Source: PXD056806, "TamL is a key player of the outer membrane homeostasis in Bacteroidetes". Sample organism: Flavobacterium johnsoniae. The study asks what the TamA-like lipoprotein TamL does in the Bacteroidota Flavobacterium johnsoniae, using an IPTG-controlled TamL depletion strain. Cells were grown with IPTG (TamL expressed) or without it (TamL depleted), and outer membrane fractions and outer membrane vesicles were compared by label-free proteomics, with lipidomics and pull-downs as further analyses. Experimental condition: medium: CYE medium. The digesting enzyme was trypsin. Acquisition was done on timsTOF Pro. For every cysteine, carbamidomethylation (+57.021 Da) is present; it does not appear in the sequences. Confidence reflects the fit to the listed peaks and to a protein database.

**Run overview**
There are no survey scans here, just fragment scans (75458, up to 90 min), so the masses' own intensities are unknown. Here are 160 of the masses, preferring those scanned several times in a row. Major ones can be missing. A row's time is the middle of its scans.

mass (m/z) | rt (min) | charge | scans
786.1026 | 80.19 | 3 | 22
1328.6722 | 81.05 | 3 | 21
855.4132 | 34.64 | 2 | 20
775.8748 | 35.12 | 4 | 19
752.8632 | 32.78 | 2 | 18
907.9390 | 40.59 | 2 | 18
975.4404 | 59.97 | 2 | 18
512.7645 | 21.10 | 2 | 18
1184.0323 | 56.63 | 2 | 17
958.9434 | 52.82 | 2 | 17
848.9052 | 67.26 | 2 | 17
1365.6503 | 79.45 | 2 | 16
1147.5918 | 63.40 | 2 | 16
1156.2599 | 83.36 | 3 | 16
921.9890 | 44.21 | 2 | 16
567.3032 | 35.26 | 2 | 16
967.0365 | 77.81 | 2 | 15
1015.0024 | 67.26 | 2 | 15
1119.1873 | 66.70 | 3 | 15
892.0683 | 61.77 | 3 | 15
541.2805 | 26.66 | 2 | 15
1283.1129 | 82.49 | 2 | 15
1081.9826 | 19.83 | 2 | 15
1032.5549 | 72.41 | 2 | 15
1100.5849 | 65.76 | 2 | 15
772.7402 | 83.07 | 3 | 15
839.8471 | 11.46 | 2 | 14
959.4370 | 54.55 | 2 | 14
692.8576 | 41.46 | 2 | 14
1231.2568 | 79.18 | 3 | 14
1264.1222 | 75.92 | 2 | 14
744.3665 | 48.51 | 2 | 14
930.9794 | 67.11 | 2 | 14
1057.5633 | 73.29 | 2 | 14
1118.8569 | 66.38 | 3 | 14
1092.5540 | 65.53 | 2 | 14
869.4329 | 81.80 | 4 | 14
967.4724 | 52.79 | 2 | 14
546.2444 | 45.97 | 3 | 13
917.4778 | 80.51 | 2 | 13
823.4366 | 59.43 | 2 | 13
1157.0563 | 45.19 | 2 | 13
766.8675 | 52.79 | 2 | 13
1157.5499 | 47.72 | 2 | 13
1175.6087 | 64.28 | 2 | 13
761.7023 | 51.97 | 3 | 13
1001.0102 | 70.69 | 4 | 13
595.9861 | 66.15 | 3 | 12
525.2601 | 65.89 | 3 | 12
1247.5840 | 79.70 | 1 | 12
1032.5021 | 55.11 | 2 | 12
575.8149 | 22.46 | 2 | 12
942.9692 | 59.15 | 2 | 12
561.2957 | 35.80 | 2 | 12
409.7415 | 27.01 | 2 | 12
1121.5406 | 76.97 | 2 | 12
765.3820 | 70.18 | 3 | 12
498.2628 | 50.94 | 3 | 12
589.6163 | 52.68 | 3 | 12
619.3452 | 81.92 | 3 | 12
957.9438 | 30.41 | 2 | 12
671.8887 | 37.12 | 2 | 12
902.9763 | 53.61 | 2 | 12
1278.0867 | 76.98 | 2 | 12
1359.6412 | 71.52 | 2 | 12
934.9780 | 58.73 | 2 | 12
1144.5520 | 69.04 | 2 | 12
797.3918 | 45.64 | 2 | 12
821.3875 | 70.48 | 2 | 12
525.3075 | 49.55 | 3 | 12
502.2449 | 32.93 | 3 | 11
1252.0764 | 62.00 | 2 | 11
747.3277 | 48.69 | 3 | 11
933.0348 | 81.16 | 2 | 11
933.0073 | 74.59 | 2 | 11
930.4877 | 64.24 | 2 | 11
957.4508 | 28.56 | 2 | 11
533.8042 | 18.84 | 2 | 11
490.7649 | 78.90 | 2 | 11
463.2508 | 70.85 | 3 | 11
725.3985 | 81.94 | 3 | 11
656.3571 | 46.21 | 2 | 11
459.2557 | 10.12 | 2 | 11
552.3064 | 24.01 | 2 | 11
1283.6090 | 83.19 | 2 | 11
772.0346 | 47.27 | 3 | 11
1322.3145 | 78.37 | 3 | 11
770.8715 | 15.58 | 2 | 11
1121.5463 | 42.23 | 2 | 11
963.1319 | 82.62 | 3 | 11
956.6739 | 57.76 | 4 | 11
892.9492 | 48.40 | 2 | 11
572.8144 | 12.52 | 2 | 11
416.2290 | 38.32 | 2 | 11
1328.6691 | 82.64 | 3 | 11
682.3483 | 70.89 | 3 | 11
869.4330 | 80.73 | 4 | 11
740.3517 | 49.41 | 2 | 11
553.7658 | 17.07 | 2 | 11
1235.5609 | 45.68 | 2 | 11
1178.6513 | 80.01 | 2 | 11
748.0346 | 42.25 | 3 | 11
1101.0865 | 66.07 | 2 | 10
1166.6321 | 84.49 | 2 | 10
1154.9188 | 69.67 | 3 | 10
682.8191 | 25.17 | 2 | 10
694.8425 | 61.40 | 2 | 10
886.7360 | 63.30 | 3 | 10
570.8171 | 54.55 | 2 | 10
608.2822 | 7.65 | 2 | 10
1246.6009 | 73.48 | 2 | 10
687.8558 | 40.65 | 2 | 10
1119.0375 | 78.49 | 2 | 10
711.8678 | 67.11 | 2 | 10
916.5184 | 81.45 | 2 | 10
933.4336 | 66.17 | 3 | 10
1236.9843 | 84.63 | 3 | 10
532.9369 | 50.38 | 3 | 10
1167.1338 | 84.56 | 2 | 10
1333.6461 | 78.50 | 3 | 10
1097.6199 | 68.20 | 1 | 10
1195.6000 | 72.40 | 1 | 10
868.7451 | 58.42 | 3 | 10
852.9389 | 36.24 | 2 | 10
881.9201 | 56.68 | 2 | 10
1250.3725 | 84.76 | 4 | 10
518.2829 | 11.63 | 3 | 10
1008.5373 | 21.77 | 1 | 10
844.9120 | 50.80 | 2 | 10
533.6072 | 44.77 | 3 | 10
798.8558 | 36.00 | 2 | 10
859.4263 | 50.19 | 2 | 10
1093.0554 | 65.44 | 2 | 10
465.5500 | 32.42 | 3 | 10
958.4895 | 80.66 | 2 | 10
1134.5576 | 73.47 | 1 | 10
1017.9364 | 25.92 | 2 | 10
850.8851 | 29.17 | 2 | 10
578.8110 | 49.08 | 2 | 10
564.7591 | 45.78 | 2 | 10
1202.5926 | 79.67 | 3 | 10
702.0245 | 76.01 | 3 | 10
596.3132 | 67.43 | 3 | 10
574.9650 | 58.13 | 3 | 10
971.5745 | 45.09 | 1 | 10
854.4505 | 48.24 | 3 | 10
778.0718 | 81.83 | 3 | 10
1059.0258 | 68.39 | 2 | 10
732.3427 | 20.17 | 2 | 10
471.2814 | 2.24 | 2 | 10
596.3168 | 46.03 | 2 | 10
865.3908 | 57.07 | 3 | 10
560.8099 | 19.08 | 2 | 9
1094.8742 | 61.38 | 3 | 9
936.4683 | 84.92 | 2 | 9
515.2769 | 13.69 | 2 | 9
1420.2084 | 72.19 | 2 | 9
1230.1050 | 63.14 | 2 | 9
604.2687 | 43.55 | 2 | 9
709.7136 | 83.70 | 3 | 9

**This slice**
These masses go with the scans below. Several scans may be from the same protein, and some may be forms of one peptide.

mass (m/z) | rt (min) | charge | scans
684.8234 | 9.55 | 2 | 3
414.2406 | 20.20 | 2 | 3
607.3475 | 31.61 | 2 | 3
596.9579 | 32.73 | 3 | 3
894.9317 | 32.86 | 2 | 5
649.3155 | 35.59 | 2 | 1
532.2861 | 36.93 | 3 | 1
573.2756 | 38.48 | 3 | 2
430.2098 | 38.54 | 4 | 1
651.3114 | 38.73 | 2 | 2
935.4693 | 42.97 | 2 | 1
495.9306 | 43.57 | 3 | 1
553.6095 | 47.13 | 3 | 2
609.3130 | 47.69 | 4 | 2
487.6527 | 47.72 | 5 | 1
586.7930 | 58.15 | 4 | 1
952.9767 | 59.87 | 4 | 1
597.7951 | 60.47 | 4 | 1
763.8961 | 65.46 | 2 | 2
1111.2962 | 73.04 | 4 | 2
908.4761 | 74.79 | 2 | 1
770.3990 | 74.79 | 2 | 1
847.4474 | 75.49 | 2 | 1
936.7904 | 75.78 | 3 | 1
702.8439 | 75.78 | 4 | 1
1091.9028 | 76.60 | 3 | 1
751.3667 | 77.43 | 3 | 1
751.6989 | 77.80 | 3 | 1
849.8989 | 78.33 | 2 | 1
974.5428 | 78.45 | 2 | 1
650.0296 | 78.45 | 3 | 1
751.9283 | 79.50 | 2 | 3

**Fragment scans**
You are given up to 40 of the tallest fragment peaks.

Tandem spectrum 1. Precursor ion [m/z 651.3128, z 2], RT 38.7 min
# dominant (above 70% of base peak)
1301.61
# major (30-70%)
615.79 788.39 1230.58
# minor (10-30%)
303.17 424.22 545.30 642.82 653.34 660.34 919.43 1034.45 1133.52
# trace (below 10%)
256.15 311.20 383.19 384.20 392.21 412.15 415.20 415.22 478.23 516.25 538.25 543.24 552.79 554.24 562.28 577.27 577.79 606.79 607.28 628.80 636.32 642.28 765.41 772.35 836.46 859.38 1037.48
Fragment ions: 303.17 y2, 383.19 b4, 415.20 y3-NH3, 545.30 y4, 606.79 y10-H2O(2+), 607.28 y10-NH3(2+), 615.79 y10(2+), 642.28 b6, 660.34 y5, 788.39 y6, 919.43 y7, 1034.45 y8, 1133.52 y9, 1230.58 y10
Peptide call: APVDMQDIEQR, probability 0.99
Protein: Chromosomal replication initiator protein DnaA (dnaA, A0A1J7BZ45)

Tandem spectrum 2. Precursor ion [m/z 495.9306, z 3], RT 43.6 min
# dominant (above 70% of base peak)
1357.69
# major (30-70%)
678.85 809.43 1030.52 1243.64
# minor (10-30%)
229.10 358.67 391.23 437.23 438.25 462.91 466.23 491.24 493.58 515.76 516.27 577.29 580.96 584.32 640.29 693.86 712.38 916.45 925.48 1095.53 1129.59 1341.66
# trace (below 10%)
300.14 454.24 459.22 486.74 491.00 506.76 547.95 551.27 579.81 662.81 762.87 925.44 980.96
Fragment ions: 391.23 y3, 438.25 b4-H2O, 462.91 y12(3+), 506.76 y9-H2O(2+), 515.76 y9(2+), 577.29 y5, 579.81 y10(2+), 640.29 PQEVDA internal, 693.86 y12(2+), 916.45 y8-NH3, 1030.52 y9, 1095.53 b10
Peptide call: VPMKPQEVDAPFK, probability 0.90
Protein: Chromosomal replication initiator protein DnaA (dnaA, A0A1J7BZ45)

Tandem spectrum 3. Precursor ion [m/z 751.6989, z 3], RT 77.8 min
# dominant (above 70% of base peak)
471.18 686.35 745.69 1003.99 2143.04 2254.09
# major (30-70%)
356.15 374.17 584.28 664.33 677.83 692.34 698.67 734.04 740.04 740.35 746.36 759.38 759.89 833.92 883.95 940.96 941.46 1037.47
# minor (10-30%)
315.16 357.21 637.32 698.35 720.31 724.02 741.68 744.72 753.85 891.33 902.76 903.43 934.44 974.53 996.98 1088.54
Fragment ions: 356.15 b4-H2O, 374.17 b4, 471.18 b5-H2O, 584.28 y5, 677.83 y11-NH3(2+), 686.35 y11(2+), 745.69 precursor-H2O(3+), 759.89 y12(2+)
Peptide call: SGTQDVFFHIFNYLHQN[+0.9840]GK, probability 0.50; else SGTQDVFFHIFNYLHQ[+0.9840]NGK, probability 0.05
Localization is not certain.
Protein: Chromosomal replication initiator protein DnaA (dnaA, A0A1J7BZ45), if the peptide is right

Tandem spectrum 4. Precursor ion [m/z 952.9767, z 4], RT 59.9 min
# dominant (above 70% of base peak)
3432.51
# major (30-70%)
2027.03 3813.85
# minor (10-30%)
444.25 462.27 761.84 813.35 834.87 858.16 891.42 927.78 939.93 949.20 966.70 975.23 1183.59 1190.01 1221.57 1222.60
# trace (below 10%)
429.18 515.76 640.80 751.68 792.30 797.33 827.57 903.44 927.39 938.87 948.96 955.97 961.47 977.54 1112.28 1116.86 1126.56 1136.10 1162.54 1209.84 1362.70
Fragment ions: 462.27 y4, 515.76 y9(2+), 761.84 b13-H2O(2+), 792.30 b7-H2O, 834.87 b14(2+), 891.42 b15(2+), 939.93 b16(2+), 1362.70 y24-H2O(2+), 2027.03 y18
Peptide call: MENTYGNKQPFTEQLPSSNRVPMKPQEVDAPFK selected as M+1, probability 0.60
Protein: Chromosomal replication initiator protein DnaA (dnaA, A0A1J7BZ45), if the peptide is right

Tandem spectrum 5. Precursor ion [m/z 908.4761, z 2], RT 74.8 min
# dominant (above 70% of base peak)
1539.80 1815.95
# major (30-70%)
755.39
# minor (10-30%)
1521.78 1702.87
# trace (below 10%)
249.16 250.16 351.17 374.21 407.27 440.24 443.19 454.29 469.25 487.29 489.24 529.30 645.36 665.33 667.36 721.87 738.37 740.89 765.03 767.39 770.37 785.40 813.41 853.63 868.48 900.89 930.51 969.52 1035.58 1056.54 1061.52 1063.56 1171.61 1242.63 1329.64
Fragment ions: 249.16 a2, 374.21 b3, 440.24 y3, 487.29 b4, 645.36 b6, 665.33 y12(2+), 721.87 y13(2+), 738.37 y6-NH3, 755.39 y6, 868.48 y7, 969.52 y8, 1056.54 y9, 1242.63 y11, 1329.64 y12, 1521.78 y14-H2O, 1539.80 y14, 1702.87 y15, 1815.95 precursor
Peptide call: IYPISADSTLPFAQHR, probability 0.99
Protein: Xaa-Pro aminopeptidase (SAMN05444388_109128, A0A1M5S5B0)

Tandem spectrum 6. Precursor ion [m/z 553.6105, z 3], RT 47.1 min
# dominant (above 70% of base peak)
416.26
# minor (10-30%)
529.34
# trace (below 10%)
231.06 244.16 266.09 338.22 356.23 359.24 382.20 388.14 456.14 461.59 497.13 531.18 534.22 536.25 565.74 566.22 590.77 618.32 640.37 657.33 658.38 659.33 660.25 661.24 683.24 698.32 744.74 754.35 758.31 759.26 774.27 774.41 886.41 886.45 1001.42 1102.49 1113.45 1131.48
Fragment ions: 231.06 DD internal, 338.22 b3-H2O, 356.23 b3, 359.24 y3, 416.26 y4, 529.34 y5, 531.18 DWND internal, 565.74 b9(2+), 640.37 y6-H2O, 657.33 b5, 658.38 y6, 754.35 b6-NH3, 886.41 b7, 1001.42 b8, 1113.45 b9-NH3
Peptide call: KVQDWNDDEIGAIR, probability 0.99
Protein: Small ribosomal subunit protein uS13 (rpsM, A5FN18)

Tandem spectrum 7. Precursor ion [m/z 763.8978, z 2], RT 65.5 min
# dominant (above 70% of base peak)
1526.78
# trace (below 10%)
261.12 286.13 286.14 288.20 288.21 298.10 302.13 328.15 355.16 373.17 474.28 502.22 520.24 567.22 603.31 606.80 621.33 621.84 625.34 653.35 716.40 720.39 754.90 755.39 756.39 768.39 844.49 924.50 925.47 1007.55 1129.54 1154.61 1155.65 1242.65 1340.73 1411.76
Fragment ions: 286.14 b3, 355.16 b4-H2O, 373.17 b4, 502.22 b5-H2O, 520.24 b5, 603.31 y5, 621.33 y10(2+), 716.40 y6, 754.90 precursor-H2O(2+), 755.39 precursor-NH3(2+), 844.49 y7, 924.50 b8, 1007.55 y8, 1154.61 y9, 1340.73 y11, 1411.76 y12, 1526.78 precursor
Peptide call: DAVSFYKIEGELR, probability 0.99
Protein: Small ribosomal subunit protein uS13 (rpsM, A5FN18)

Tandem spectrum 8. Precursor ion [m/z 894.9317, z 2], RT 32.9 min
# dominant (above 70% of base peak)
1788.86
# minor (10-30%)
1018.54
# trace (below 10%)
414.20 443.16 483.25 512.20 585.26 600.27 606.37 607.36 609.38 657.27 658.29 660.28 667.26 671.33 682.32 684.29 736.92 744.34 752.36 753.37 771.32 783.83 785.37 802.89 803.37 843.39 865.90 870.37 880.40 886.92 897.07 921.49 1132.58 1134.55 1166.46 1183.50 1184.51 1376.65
Fragment ions: 414.20 b4, 606.37 y5, 657.27 b6, 752.36 y12(2+), 771.32 b7, 921.49 y7, 1018.54 y8, 1132.58 y9, 1166.46 b10-NH3, 1183.50 b10, 1788.86 precursor
Peptide call: ADVQNENPEWPAYKK, probability 0.90
Protein: Xaa-Pro aminopeptidase (SAMN05444388_109128, A0A1M5S5B0)

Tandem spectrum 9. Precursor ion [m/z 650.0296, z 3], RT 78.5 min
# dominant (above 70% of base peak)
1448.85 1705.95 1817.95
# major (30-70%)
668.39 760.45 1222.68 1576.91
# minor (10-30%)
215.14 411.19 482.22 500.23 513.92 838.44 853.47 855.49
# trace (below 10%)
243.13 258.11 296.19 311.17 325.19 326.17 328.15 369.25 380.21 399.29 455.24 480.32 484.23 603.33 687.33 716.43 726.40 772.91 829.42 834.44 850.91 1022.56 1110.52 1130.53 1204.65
Fragment ions: 215.14 a2, 243.13 b2, 258.11 EGA internal, 411.19 b4-H2O, 455.24 y8(2+), 482.22 b5-H2O, 500.23 b5, 603.33 y11-NH3(2+), 668.39 y12(2+), 726.40 b7, 760.45 y14(2+), 838.44 y7, 853.47 y16(2+), 1022.56 y9, 1204.65 y11-H2O, 1222.68 y11, 1448.85 y13, 1576.91 y15, 1705.95 y16
Peptide call: ELEGAIISLIAQSSFNKK, probability 0.99
Protein: Chromosomal replication initiator protein DnaA (dnaA, A0A1J7BZ45)

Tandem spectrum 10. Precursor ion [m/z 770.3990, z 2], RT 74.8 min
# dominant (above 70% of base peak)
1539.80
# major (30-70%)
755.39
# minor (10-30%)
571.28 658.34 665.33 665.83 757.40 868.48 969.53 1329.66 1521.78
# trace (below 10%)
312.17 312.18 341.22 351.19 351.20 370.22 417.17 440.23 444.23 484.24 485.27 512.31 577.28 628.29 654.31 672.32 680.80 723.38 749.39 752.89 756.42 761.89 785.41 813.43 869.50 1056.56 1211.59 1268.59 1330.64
Relative to scan 5, the neutral mass is about 276.15 Da lighter. Recurring here: scan 5's y3, y6, y7, y8, y9, y12 and y12(2+).
Fragment ions: 312.18 y2, 351.20 b4-H2O, 440.23 y3, 484.24 b5, 485.27 y8(2+), 571.28 b6, 577.28 y10-H2O(2+), 654.31 b7-H2O, 658.34 y5, 665.33 y12(2+), 665.83 y12(2+) 13C, 672.32 b7, 755.39 y6, 761.89 precursor-NH3(2+), 785.41 b8, 868.48 y7, 969.53 y8, 1056.56 y9, 1211.59 b12-NH3, 1329.66 y12, 1539.80 precursor
Peptide call: PISADSTLPFAQHR, probability 0.99
Protein: Xaa-Pro aminopeptidase (SAMN05444388_109128, A0A1M5S5B0)

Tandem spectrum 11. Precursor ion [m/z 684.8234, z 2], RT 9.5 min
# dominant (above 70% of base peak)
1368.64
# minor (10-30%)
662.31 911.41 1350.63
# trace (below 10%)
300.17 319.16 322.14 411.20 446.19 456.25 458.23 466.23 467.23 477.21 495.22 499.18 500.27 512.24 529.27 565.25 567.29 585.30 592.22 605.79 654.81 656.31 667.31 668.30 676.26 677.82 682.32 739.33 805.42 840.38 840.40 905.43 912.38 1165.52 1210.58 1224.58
Fragment ions: 319.16 y3, 458.23 b5, 466.23 y4, 605.79 y11(2+), 656.31 y12(2+), 911.41 y8, 1165.52 b11, 1210.58 y11, 1368.64 precursor
Peptide call: GTKNGTQTDFDGK, probability 0.90
Protein: TonB-linked outer membrane protein, SusC/RagA family (SAMN05444388_11366, A0A1M5UA12)

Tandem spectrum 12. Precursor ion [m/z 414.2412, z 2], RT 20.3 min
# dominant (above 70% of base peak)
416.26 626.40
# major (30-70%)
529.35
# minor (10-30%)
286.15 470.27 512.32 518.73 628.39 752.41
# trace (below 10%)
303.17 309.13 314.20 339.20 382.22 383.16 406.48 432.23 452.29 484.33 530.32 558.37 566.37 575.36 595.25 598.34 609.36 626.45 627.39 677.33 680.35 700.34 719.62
Fragment ions: 286.15 y2-NH3, 303.17 y2, 416.26 y3, 452.29 PILQ internal, 512.32 y4-NH3, 529.35 y4, 609.36 y5-NH3, 626.40 y5
Peptide call: SNPILQR, probability 0.99
Protein: Xaa-Pro aminopeptidase (SAMN05444388_109128, A0A1M5S5B0)

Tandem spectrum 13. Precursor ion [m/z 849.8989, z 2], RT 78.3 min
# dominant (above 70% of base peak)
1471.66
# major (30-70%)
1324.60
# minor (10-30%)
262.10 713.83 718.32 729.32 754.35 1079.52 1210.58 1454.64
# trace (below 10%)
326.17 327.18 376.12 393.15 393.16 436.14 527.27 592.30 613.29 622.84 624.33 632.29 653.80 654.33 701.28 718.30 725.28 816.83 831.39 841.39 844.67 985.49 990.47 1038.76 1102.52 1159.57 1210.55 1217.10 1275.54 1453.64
Fragment ions: 262.10 y2, 326.17 PVE internal, 376.12 y3-NH3, 393.15 y3, 624.33 b6, 701.28 y6-NH3, 718.30 y6, 831.39 y7, 841.39 precursor-NH3(2+), 1275.54 y11, 1453.64 y13-H2O, 1454.64 y13-NH3, 1471.66 y13
Peptide call: NIPVEADEIET[-18.0106]LMNE, probability 0.60; else NIPVEADEIE[-18.0106]TLMNE, probability 0.25
Localization is not certain.
Protein: Xaa-Pro aminopeptidase (SAMN05444388_109128, A0A1M5S5B0), if the peptide is right

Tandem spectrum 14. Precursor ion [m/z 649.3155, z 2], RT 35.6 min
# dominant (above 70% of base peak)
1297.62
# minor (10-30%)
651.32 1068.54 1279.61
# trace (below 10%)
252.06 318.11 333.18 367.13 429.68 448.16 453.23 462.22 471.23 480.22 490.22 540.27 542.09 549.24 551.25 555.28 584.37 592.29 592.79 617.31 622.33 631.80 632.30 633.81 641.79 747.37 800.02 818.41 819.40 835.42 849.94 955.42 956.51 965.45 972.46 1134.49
Fragment ions: 333.18 y3, 367.13 b3, 462.22 y4, 480.22 b4, 551.25 b5, 592.29 y10(2+), 747.37 y6, 818.41 y7, 965.45 b8, 1068.54 y9, 1134.49 b10-NH3, 1297.62 precursor
Peptide call: NDHIAVWEGEK, probability 0.99
Protein: Xaa-Pro aminopeptidase (SAMN05444388_109128, A0A1M5S5B0)

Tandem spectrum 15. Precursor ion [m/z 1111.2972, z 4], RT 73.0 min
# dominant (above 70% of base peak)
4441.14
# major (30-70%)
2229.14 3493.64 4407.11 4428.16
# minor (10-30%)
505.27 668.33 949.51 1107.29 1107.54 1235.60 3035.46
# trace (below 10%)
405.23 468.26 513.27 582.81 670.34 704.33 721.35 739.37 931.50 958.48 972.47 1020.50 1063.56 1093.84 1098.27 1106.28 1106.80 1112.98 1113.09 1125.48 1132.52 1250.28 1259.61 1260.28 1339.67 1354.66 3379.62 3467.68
Fragment ions: no assignments
Peptide call: not identified

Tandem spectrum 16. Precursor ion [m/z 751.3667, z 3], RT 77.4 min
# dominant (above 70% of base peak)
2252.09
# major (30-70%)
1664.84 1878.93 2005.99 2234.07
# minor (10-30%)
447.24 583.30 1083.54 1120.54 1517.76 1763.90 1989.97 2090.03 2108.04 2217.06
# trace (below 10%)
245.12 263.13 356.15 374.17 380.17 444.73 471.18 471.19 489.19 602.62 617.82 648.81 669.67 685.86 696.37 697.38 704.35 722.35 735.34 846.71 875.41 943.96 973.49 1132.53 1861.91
Fragment ions: 356.15 b4-H2O, 374.17 b4, 380.17 HQN internal, 471.19 b5-H2O, 489.19 b5, 583.30 y5, 669.67 y16(3+), 685.86 y11(2+), 696.37 y6, 735.34 b7, 973.49 y8, 1120.54 y9, 1132.53 b10, 1517.76 y12, 1664.84 y13, 1763.90 y14, 1861.91 y15-NH3, 1878.93 y15, 1989.97 y16-NH3, 2090.03 y17-H2O, 2108.04 y17, 2252.09 precursor
Peptide call: SGTQDVFFHIFNYLHQNGK, probability 0.99
Protein: Chromosomal replication initiator protein DnaA (dnaA, A0A1J7BZ45)

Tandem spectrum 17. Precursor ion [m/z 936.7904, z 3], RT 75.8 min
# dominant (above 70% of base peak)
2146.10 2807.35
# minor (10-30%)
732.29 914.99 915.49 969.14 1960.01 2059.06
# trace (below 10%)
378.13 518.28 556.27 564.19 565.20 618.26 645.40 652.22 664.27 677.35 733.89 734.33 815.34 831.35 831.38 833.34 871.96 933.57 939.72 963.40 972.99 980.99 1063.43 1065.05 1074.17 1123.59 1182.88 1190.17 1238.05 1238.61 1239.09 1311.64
Fragment ions: 378.13 DFD internal, 564.19 b5, 732.29 b7-H2O, 831.35 b8-H2O, 914.99 y16(2+), 1065.05 y19-NH3(2+), 1238.61 y11-NH3, 1311.64 y23(2+), 1960.01 y17, 2059.06 y18, 2146.10 y19
Peptide call: ADFDDVSVMSLYLPSGTNIDRLDHK, probability 0.90
Protein: Exodeoxyribonuclease III Xth (Fjoh_0832, A5FLQ0)

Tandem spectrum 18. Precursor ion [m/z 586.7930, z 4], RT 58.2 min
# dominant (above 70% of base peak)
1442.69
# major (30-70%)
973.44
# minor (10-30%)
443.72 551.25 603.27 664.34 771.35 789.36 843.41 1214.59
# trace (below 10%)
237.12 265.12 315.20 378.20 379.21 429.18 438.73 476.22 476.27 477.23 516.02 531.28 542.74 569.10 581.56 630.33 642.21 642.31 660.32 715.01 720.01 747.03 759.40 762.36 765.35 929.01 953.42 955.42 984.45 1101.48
Fragment ions: 315.20 b3, 531.28 b5, 542.74 y9-NH3(2+), 551.25 y9(2+), 642.31 b6-H2O, 660.32 b6, 664.34 y11(2+), 720.01 y18(3+), 765.35 y6, 771.35 b7-H2O, 789.36 b7, 955.42 y8-H2O, 973.44 y8, 1101.48 y9, 1214.59 y10, 1442.69 y12
Peptide call: SVKESEEIDLIQHACDITEK, probability 0.99
Protein: Xaa-Pro aminopeptidase (SAMN05444388_109128, A0A1M5S5B0)

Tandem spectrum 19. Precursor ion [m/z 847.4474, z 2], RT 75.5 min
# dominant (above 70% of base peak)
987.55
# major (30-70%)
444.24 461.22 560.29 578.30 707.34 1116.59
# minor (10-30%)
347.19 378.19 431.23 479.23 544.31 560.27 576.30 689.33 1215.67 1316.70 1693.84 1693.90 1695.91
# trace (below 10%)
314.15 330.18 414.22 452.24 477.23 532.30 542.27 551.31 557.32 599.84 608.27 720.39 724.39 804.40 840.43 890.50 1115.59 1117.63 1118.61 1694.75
Fragment ions: 347.19 y3, 378.19 b3, 431.23 PGIY internal, 444.24 y4, 461.22 b4-H2O, 477.23 FTVE internal, 479.23 b4, 544.31 PGIYI internal, 557.32 y5, 560.29 b5-H2O, 578.30 b5, 689.33 b6-H2O, 707.34 b6, 720.39 y6, 804.40 b7, 890.50 y8, 987.55 y9, 1116.59 y10, 1215.67 y11, 1316.70 y12
Peptide call: MVFTVEPGIYIPAEK, probability 0.99
Protein: Xaa-Pro aminopeptidase (SAMN05444388_109128, A0A1M5S5B0)

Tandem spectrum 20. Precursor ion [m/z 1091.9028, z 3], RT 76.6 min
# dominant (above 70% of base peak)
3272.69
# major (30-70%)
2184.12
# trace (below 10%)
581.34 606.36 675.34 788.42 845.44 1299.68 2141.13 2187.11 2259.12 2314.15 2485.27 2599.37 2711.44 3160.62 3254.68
Fragment ions: 606.36 y5, 675.34 b6, 788.42 b7, 845.44 b8, 1299.68 y23(2+), 2141.13 b20, 2485.27 y22, 2711.44 y24, 3272.69 precursor
Peptide call: IMTSELLGLGLLDKADVQNENPEWPAYKK selected as M+1, probability 0.60
Protein: Xaa-Pro aminopeptidase (SAMN05444388_109128, A0A1M5S5B0), if the peptide is right

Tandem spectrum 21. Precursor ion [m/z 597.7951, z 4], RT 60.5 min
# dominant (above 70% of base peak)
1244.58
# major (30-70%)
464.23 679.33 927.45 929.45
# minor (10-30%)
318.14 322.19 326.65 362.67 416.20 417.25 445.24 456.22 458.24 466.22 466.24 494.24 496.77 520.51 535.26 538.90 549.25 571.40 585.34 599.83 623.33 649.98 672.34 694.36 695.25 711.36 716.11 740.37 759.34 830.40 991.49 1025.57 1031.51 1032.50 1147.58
Fragment ions: 318.14 PGY internal, 464.23 y8(2+), 535.26 y4, 672.34 y5, 679.33 y12(2+), 759.34 y6, 830.40 y7, 927.45 y8, 1031.51 b9, 1244.58 y11
Peptide call: LGVGFHQYELPGYPASHSCLR, probability 0.90
Protein: L,D-transpeptidase catalytic domain (SAMN05444388_10643, A0A1M5PT03)

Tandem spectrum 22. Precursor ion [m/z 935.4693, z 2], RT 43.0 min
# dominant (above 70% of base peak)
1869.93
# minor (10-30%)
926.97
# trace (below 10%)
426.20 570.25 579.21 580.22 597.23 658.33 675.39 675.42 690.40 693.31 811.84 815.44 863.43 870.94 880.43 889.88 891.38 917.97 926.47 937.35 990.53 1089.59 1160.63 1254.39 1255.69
Fragment ions: 579.21 b5-H2O, 597.23 b5, 675.39 y6, 870.94 y15(2+), 880.43 b8, 926.47 precursor-H2O(2+), 926.97 precursor-NH3(2+), 990.53 y8, 1089.59 y9, 1160.63 y10, 1255.69 y11-H2O, 1869.93 precursor
Peptide call: ETNDHIAVWEGEKLTK, probability 0.90
Protein: Xaa-Pro aminopeptidase (SAMN05444388_109128, A0A1M5S5B0)

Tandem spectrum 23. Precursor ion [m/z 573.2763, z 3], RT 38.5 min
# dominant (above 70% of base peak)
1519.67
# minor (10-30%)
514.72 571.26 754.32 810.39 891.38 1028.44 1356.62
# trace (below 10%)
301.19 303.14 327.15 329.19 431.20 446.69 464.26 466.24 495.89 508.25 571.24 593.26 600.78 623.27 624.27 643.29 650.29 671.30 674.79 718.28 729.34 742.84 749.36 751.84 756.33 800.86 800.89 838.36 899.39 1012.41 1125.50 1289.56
Fragment ions: 303.14 y5-H2O(2+), 508.25 y4, 514.72 y8(2+), 571.26 y9(2+), 650.29 y11(2+), 751.84 y13-NH3(2+), 754.32 y6, 800.86 y14-H2O(2+), 891.38 y7, 1028.44 y8, 1356.62 y12, 1519.67 y13
Peptide call: VVYGTGIHHMDFEGR, probability 0.99
Protein: Exodeoxyribonuclease III Xth (Fjoh_0832, A5FLQ0)

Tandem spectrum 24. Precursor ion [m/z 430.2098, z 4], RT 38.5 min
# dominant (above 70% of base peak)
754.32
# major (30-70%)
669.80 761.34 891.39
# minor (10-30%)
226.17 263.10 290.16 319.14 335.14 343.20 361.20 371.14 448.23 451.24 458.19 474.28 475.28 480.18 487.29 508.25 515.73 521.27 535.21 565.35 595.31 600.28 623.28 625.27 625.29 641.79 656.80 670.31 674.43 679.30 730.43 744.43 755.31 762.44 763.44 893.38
The same neutral mass as scan 23, in a different charge state and at about the same time. Recurring here: that scan's y4, y6 and y7.
Fragment ions: 508.25 y4, 623.28 y5, 641.79 y11-NH3(2+), 669.80 y12-H2O(2+), 670.31 b12-H2O(2+), 754.32 y6, 891.39 y7
Peptide call: VVYGTGIHHMDFEGR, probability 0.90
Protein: Exodeoxyribonuclease III Xth (Fjoh_0832, A5FLQ0)

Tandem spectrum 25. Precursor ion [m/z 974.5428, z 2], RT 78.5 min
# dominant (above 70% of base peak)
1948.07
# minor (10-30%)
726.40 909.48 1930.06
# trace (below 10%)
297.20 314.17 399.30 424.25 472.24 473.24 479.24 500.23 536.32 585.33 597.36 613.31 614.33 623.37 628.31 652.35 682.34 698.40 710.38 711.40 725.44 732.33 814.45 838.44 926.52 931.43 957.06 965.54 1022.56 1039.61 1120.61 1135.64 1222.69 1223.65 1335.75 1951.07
Same neutral mass as scan 9, at another charge and at about the same time. Recurring here: scan 9's b5, b7, y7, y9 and y11.
Fragment ions: 472.24 a5, 500.23 b5, 536.32 y4, 585.33 a6, 613.31 b6, 698.40 a7, 710.38 y6, 726.40 b7, 838.44 y7, 909.48 y8, 926.52 b9, 965.54 precursor-H2O(2+), 1022.56 y9, 1039.61 b10, 1135.64 y10, 1222.69 y11, 1335.75 y12, 1948.07 precursor
Peptide call: ELEGAIISLIAQSSFNKK, probability 0.99
Protein: Chromosomal replication initiator protein DnaA (dnaA, A0A1J7BZ45)

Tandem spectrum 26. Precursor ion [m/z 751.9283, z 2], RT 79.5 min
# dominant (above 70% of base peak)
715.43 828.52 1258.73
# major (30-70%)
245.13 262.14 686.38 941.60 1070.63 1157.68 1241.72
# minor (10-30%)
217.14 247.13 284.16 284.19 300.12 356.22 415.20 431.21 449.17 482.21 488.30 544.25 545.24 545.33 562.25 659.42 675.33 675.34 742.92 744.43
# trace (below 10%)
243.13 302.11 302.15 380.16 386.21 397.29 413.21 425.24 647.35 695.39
Fragment ions: 217.14 a2, 243.13 EL internal, 245.13 b2, 262.14 y2, 356.22 ELL internal, 415.20 b4-H2O, 431.21 TSEL internal, 449.17 MTSE internal, 488.30 y4, 544.25 b5-H2O, 545.33 y5, 562.25 b5, 647.35 a6, 675.34 b6, 686.38 y13-H2O(2+), 695.39 y13(2+), 715.43 y7, 742.92 precursor-H2O(2+), 828.52 y8, 941.60 y9, 1070.63 y10, 1157.68 y11, 1241.72 b12, 1258.73 y12
Peptide call: IMTSELLGLGLLDK, probability 0.99
Protein: Xaa-Pro aminopeptidase (SAMN05444388_109128, A0A1M5S5B0)

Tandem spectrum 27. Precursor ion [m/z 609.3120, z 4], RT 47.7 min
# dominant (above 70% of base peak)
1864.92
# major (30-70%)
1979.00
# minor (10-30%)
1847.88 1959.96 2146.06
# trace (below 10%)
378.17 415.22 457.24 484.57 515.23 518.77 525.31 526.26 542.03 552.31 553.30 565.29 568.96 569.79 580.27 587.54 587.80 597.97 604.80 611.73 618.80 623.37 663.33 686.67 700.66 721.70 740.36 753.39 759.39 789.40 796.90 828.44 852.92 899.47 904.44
Fragment ions: 378.17 y3, 457.24 b5, 515.23 y4, 518.77 y9(2+), 552.31 b6-H2O, 553.30 b6-NH3, 569.79 y21(4+), 604.80 precursor-H2O(4+), 721.70 y20(3+), 740.36 y13(2+), 759.39 y21(3+), 796.90 y14(2+), 828.44 y7, 899.47 y8, 904.44 y16(2+), 1847.88 y17-NH3, 1864.92 y17, 1959.96 y18-H2O, 2146.06 y20-NH3
Peptide call: ASLANIGSQIGDRDHATVLHACK, probability 0.99
Protein: Chromosomal replication initiator protein DnaA (dnaA, A0A1J7BZ45)

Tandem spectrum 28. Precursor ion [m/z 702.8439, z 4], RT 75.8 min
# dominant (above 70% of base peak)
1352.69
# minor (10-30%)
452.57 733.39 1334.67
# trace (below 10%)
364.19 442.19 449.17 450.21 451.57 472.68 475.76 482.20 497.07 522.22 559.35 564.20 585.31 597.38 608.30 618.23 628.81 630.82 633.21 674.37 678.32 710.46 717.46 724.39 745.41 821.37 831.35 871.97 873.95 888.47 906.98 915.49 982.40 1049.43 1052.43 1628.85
Fragment ions: 364.19 SLY internal, 449.17 b4, 451.57 y12(3+), 564.20 b5, 724.39 y13-H2O(2+), 733.39 y13(2+), 831.35 b8-H2O, 1049.43 b10-H2O, 1334.67 y12-H2O, 1352.69 y12, 1628.85 y14
Peptide call: ADFDDVSVMSLYLPSGTNIDRLDHK, probability 0.60
Protein: Exodeoxyribonuclease III Xth (Fjoh_0832, A5FLQ0), if the peptide is right

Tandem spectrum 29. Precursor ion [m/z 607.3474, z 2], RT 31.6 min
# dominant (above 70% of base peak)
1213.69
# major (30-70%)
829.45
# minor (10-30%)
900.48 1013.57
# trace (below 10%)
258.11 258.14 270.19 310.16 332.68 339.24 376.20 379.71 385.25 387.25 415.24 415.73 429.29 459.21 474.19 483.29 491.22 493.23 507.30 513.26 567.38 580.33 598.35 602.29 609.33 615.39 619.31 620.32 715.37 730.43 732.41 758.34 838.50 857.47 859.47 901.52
Fragment ions: 376.20 y3, 598.35 precursor-H2O(2+), 838.50 b8, 900.48 y8, 1213.69 precursor
Peptide call: VLTIPNTVNSR, probability 0.35; else SIGVENLKPEK, probability 0.05
More than one sequence is compatible with the scan.
Protein: Por secretion system C-terminal sorting domain-containing protein (SAMN05444388_11171, A0A1M5TDN9), if the peptide is right

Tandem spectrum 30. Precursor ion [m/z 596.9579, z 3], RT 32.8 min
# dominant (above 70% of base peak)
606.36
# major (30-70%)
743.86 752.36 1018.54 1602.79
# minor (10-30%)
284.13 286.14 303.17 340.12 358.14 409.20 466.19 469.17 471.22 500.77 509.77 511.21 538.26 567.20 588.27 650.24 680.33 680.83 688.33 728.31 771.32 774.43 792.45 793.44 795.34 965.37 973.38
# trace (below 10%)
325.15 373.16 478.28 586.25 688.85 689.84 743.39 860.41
The same neutral mass as scan 8, at another charge and at about the same time. Shared peaks include scan 8's b7, y5, y8 and y12(2+).
Fragment ions: 286.14 b3, 340.12 NEN-H2O internal, 358.14 NEN internal, 471.22 VQNE internal, 500.77 y8-H2O(2+), 509.77 y8(2+), 511.21 b5-NH3, 606.36 y5, 688.33 y11(2+), 743.86 y12-NH3(2+), 752.36 y12(2+), 771.32 b7, 792.45 y6, 1018.54 y8, 1602.79 y13
Peptide call: ADVQNENPEWPAYKK, probability 0.90
Protein: Xaa-Pro aminopeptidase (SAMN05444388_109128, A0A1M5S5B0)

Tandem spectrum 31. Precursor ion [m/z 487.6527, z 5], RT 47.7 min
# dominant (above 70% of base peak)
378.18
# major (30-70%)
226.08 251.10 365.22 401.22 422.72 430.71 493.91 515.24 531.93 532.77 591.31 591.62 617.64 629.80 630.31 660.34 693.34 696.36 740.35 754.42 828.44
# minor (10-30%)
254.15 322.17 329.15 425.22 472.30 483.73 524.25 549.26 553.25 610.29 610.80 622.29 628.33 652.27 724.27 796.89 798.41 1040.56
The same neutral mass as scan 27, in a different charge state and at about the same time. The peaks in common include scan 27's y3, y4, y7, y13(2+) and y14(2+).
Fragment ions: 254.15 b3-H2O, 378.18 y3, 493.91 y13(3+), 515.24 y4, 628.33 y5, 696.36 b8-H2O, 740.35 y13(2+), 796.89 y14(2+), 828.44 y7
Peptide call: ASLANIGSQIGDRDHATVLHACK, probability 0.90
Protein: Chromosomal replication initiator protein DnaA (dnaA, A0A1J7BZ45)

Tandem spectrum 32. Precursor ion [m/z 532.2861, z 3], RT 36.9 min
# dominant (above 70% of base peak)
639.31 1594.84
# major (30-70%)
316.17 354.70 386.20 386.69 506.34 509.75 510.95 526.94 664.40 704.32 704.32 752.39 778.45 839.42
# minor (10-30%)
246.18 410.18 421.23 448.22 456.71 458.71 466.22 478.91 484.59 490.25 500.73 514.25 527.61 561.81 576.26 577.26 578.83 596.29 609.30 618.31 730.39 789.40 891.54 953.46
Fragment ions: 246.18 y2, 466.22 b7(2+), 500.73 b8-H2O(2+), 506.34 y4, 509.75 b8(2+), 576.26 b4, 578.83 y10(2+), 664.40 y6, 704.32 b5, 778.45 y7, 891.54 y8, 1594.84 precursor
Peptide call: M[+15.9949]KYHQINSALFVK, probability 0.99
Protein: Xaa-Pro aminopeptidase (SAMN05444388_109128, A0A1M5S5B0)

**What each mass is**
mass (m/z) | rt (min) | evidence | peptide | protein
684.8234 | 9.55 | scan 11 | GTKNGTQTDFDGK | TonB-linked outer membrane protein, SusC/RagA family (A0A1M5UA12)
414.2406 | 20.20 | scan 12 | SNPILQR | Xaa-Pro aminopeptidase (A0A1M5S5B0)
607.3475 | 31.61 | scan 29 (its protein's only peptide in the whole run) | VLTIPNTVNSR (only a guess) | Por secretion system C-terminal sorting domain-containing protein (A0A1M5TDN9), if the peptide is right (rests on one peptide)
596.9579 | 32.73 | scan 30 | ADVQNENPEWPAYKK | Xaa-Pro aminopeptidase (A0A1M5S5B0)
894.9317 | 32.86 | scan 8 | ADVQNENPEWPAYKK | Xaa-Pro aminopeptidase (A0A1M5S5B0)
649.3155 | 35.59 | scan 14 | NDHIAVWEGEK | Xaa-Pro aminopeptidase (A0A1M5S5B0)
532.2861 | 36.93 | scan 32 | M[+15.9949]KYHQINSALFVK | Xaa-Pro aminopeptidase (A0A1M5S5B0)
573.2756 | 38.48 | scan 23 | VVYGTGIHHMDFEGR | Exodeoxyribonuclease III Xth (A5FLQ0)
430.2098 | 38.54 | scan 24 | VVYGTGIHHMDFEGR | Exodeoxyribonuclease III Xth (A5FLQ0)
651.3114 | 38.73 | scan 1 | APVDMQDIEQR | dnaA
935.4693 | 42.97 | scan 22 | ETNDHIAVWEGEKLTK | Xaa-Pro aminopeptidase (A0A1M5S5B0)
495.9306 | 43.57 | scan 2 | VPMKPQEVDAPFK | dnaA
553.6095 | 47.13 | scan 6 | KVQDWNDDEIGAIR | rpsM
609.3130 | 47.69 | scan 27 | ASLANIGSQIGDRDHATVLHACK | dnaA
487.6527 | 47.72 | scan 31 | ASLANIGSQIGDRDHATVLHACK | dnaA
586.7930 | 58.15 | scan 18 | SVKESEEIDLIQHACDITEK | Xaa-Pro aminopeptidase (A0A1M5S5B0)
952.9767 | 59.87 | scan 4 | MENTYGNKQPFTEQLPSSNRVPMKPQEVDAPFK selected as M+1 (uncertain) | dnaA, if the peptide is right
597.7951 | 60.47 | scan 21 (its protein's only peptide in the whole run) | LGVGFHQYELPGYPASHSCLR | L,D-transpeptidase catalytic domain (A0A1M5PT03) (rests on one peptide)
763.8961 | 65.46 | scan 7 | DAVSFYKIEGELR | rpsM
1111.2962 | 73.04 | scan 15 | unlabelled | -
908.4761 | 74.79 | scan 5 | IYPISADSTLPFAQHR | Xaa-Pro aminopeptidase (A0A1M5S5B0)
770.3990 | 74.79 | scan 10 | PISADSTLPFAQHR | Xaa-Pro aminopeptidase (A0A1M5S5B0)
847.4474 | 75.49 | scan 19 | MVFTVEPGIYIPAEK | Xaa-Pro aminopeptidase (A0A1M5S5B0)
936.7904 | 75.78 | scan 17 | ADFDDVSVMSLYLPSGTNIDRLDHK | Exodeoxyribonuclease III Xth (A5FLQ0)
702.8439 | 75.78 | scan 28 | ADFDDVSVMSLYLPSGTNIDRLDHK (uncertain) | Exodeoxyribonuclease III Xth (A5FLQ0), if the peptide is right
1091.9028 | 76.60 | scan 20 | IMTSELLGLGLLDKADVQNENPEWPAYKK selected as M+1 (uncertain) | Xaa-Pro aminopeptidase (A0A1M5S5B0), if the peptide is right
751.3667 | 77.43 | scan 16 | SGTQDVFFHIFNYLHQNGK | dnaA
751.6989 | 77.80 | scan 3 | SGTQDVFFHIFNYLHQN[+0.9840]GK (only a guess) | dnaA, if the peptide is right
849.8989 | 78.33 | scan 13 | NIPVEADEIET[-18.0106]LMNE (uncertain) | Xaa-Pro aminopeptidase (A0A1M5S5B0), if the peptide is right
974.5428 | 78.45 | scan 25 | ELEGAIISLIAQSSFNKK | dnaA
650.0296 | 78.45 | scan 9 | ELEGAIISLIAQSSFNKK | dnaA
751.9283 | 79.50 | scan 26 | IMTSELLGLGLLDK | Xaa-Pro aminopeptidase (A0A1M5S5B0)

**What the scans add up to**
- Scans 1, 2, 9, 16, 25, 27 and 31: 5 peptides of Chromosomal replication initiator protein DnaA (dnaA, A0A1J7BZ45). These scans cover residues 103-115, 252-270, 279-289, 343-360 and 428-450 of its 475 residues. Scans 3 and 4 may belong here too.
- Scans 5, 8, 10, 12, 14, 18, 19, 22, 26, 30 and 32: 10 peptides of Xaa-Pro aminopeptidase (SAMN05444388_109128, A0A1M5S5B0). These scans cover residues 1-13, 35-50, 84-99, 168-174, 177-196, 323-351 and 379-393 of its 430 residues. Scans 13 and 20 may belong here too.
- Scans 6 and 7: 2 peptides of Small ribosomal subunit protein uS13 (rpsM, A5FN18). These scans cover residues 44-70 of its 124 residues.
- Scans 17, 23 and 24: 2 peptides of Exodeoxyribonuclease III Xth (Fjoh_0832, A5FLQ0). These scans cover residues 80-94 and 98-122 of its 253 residues. Scan 28 may belong here too.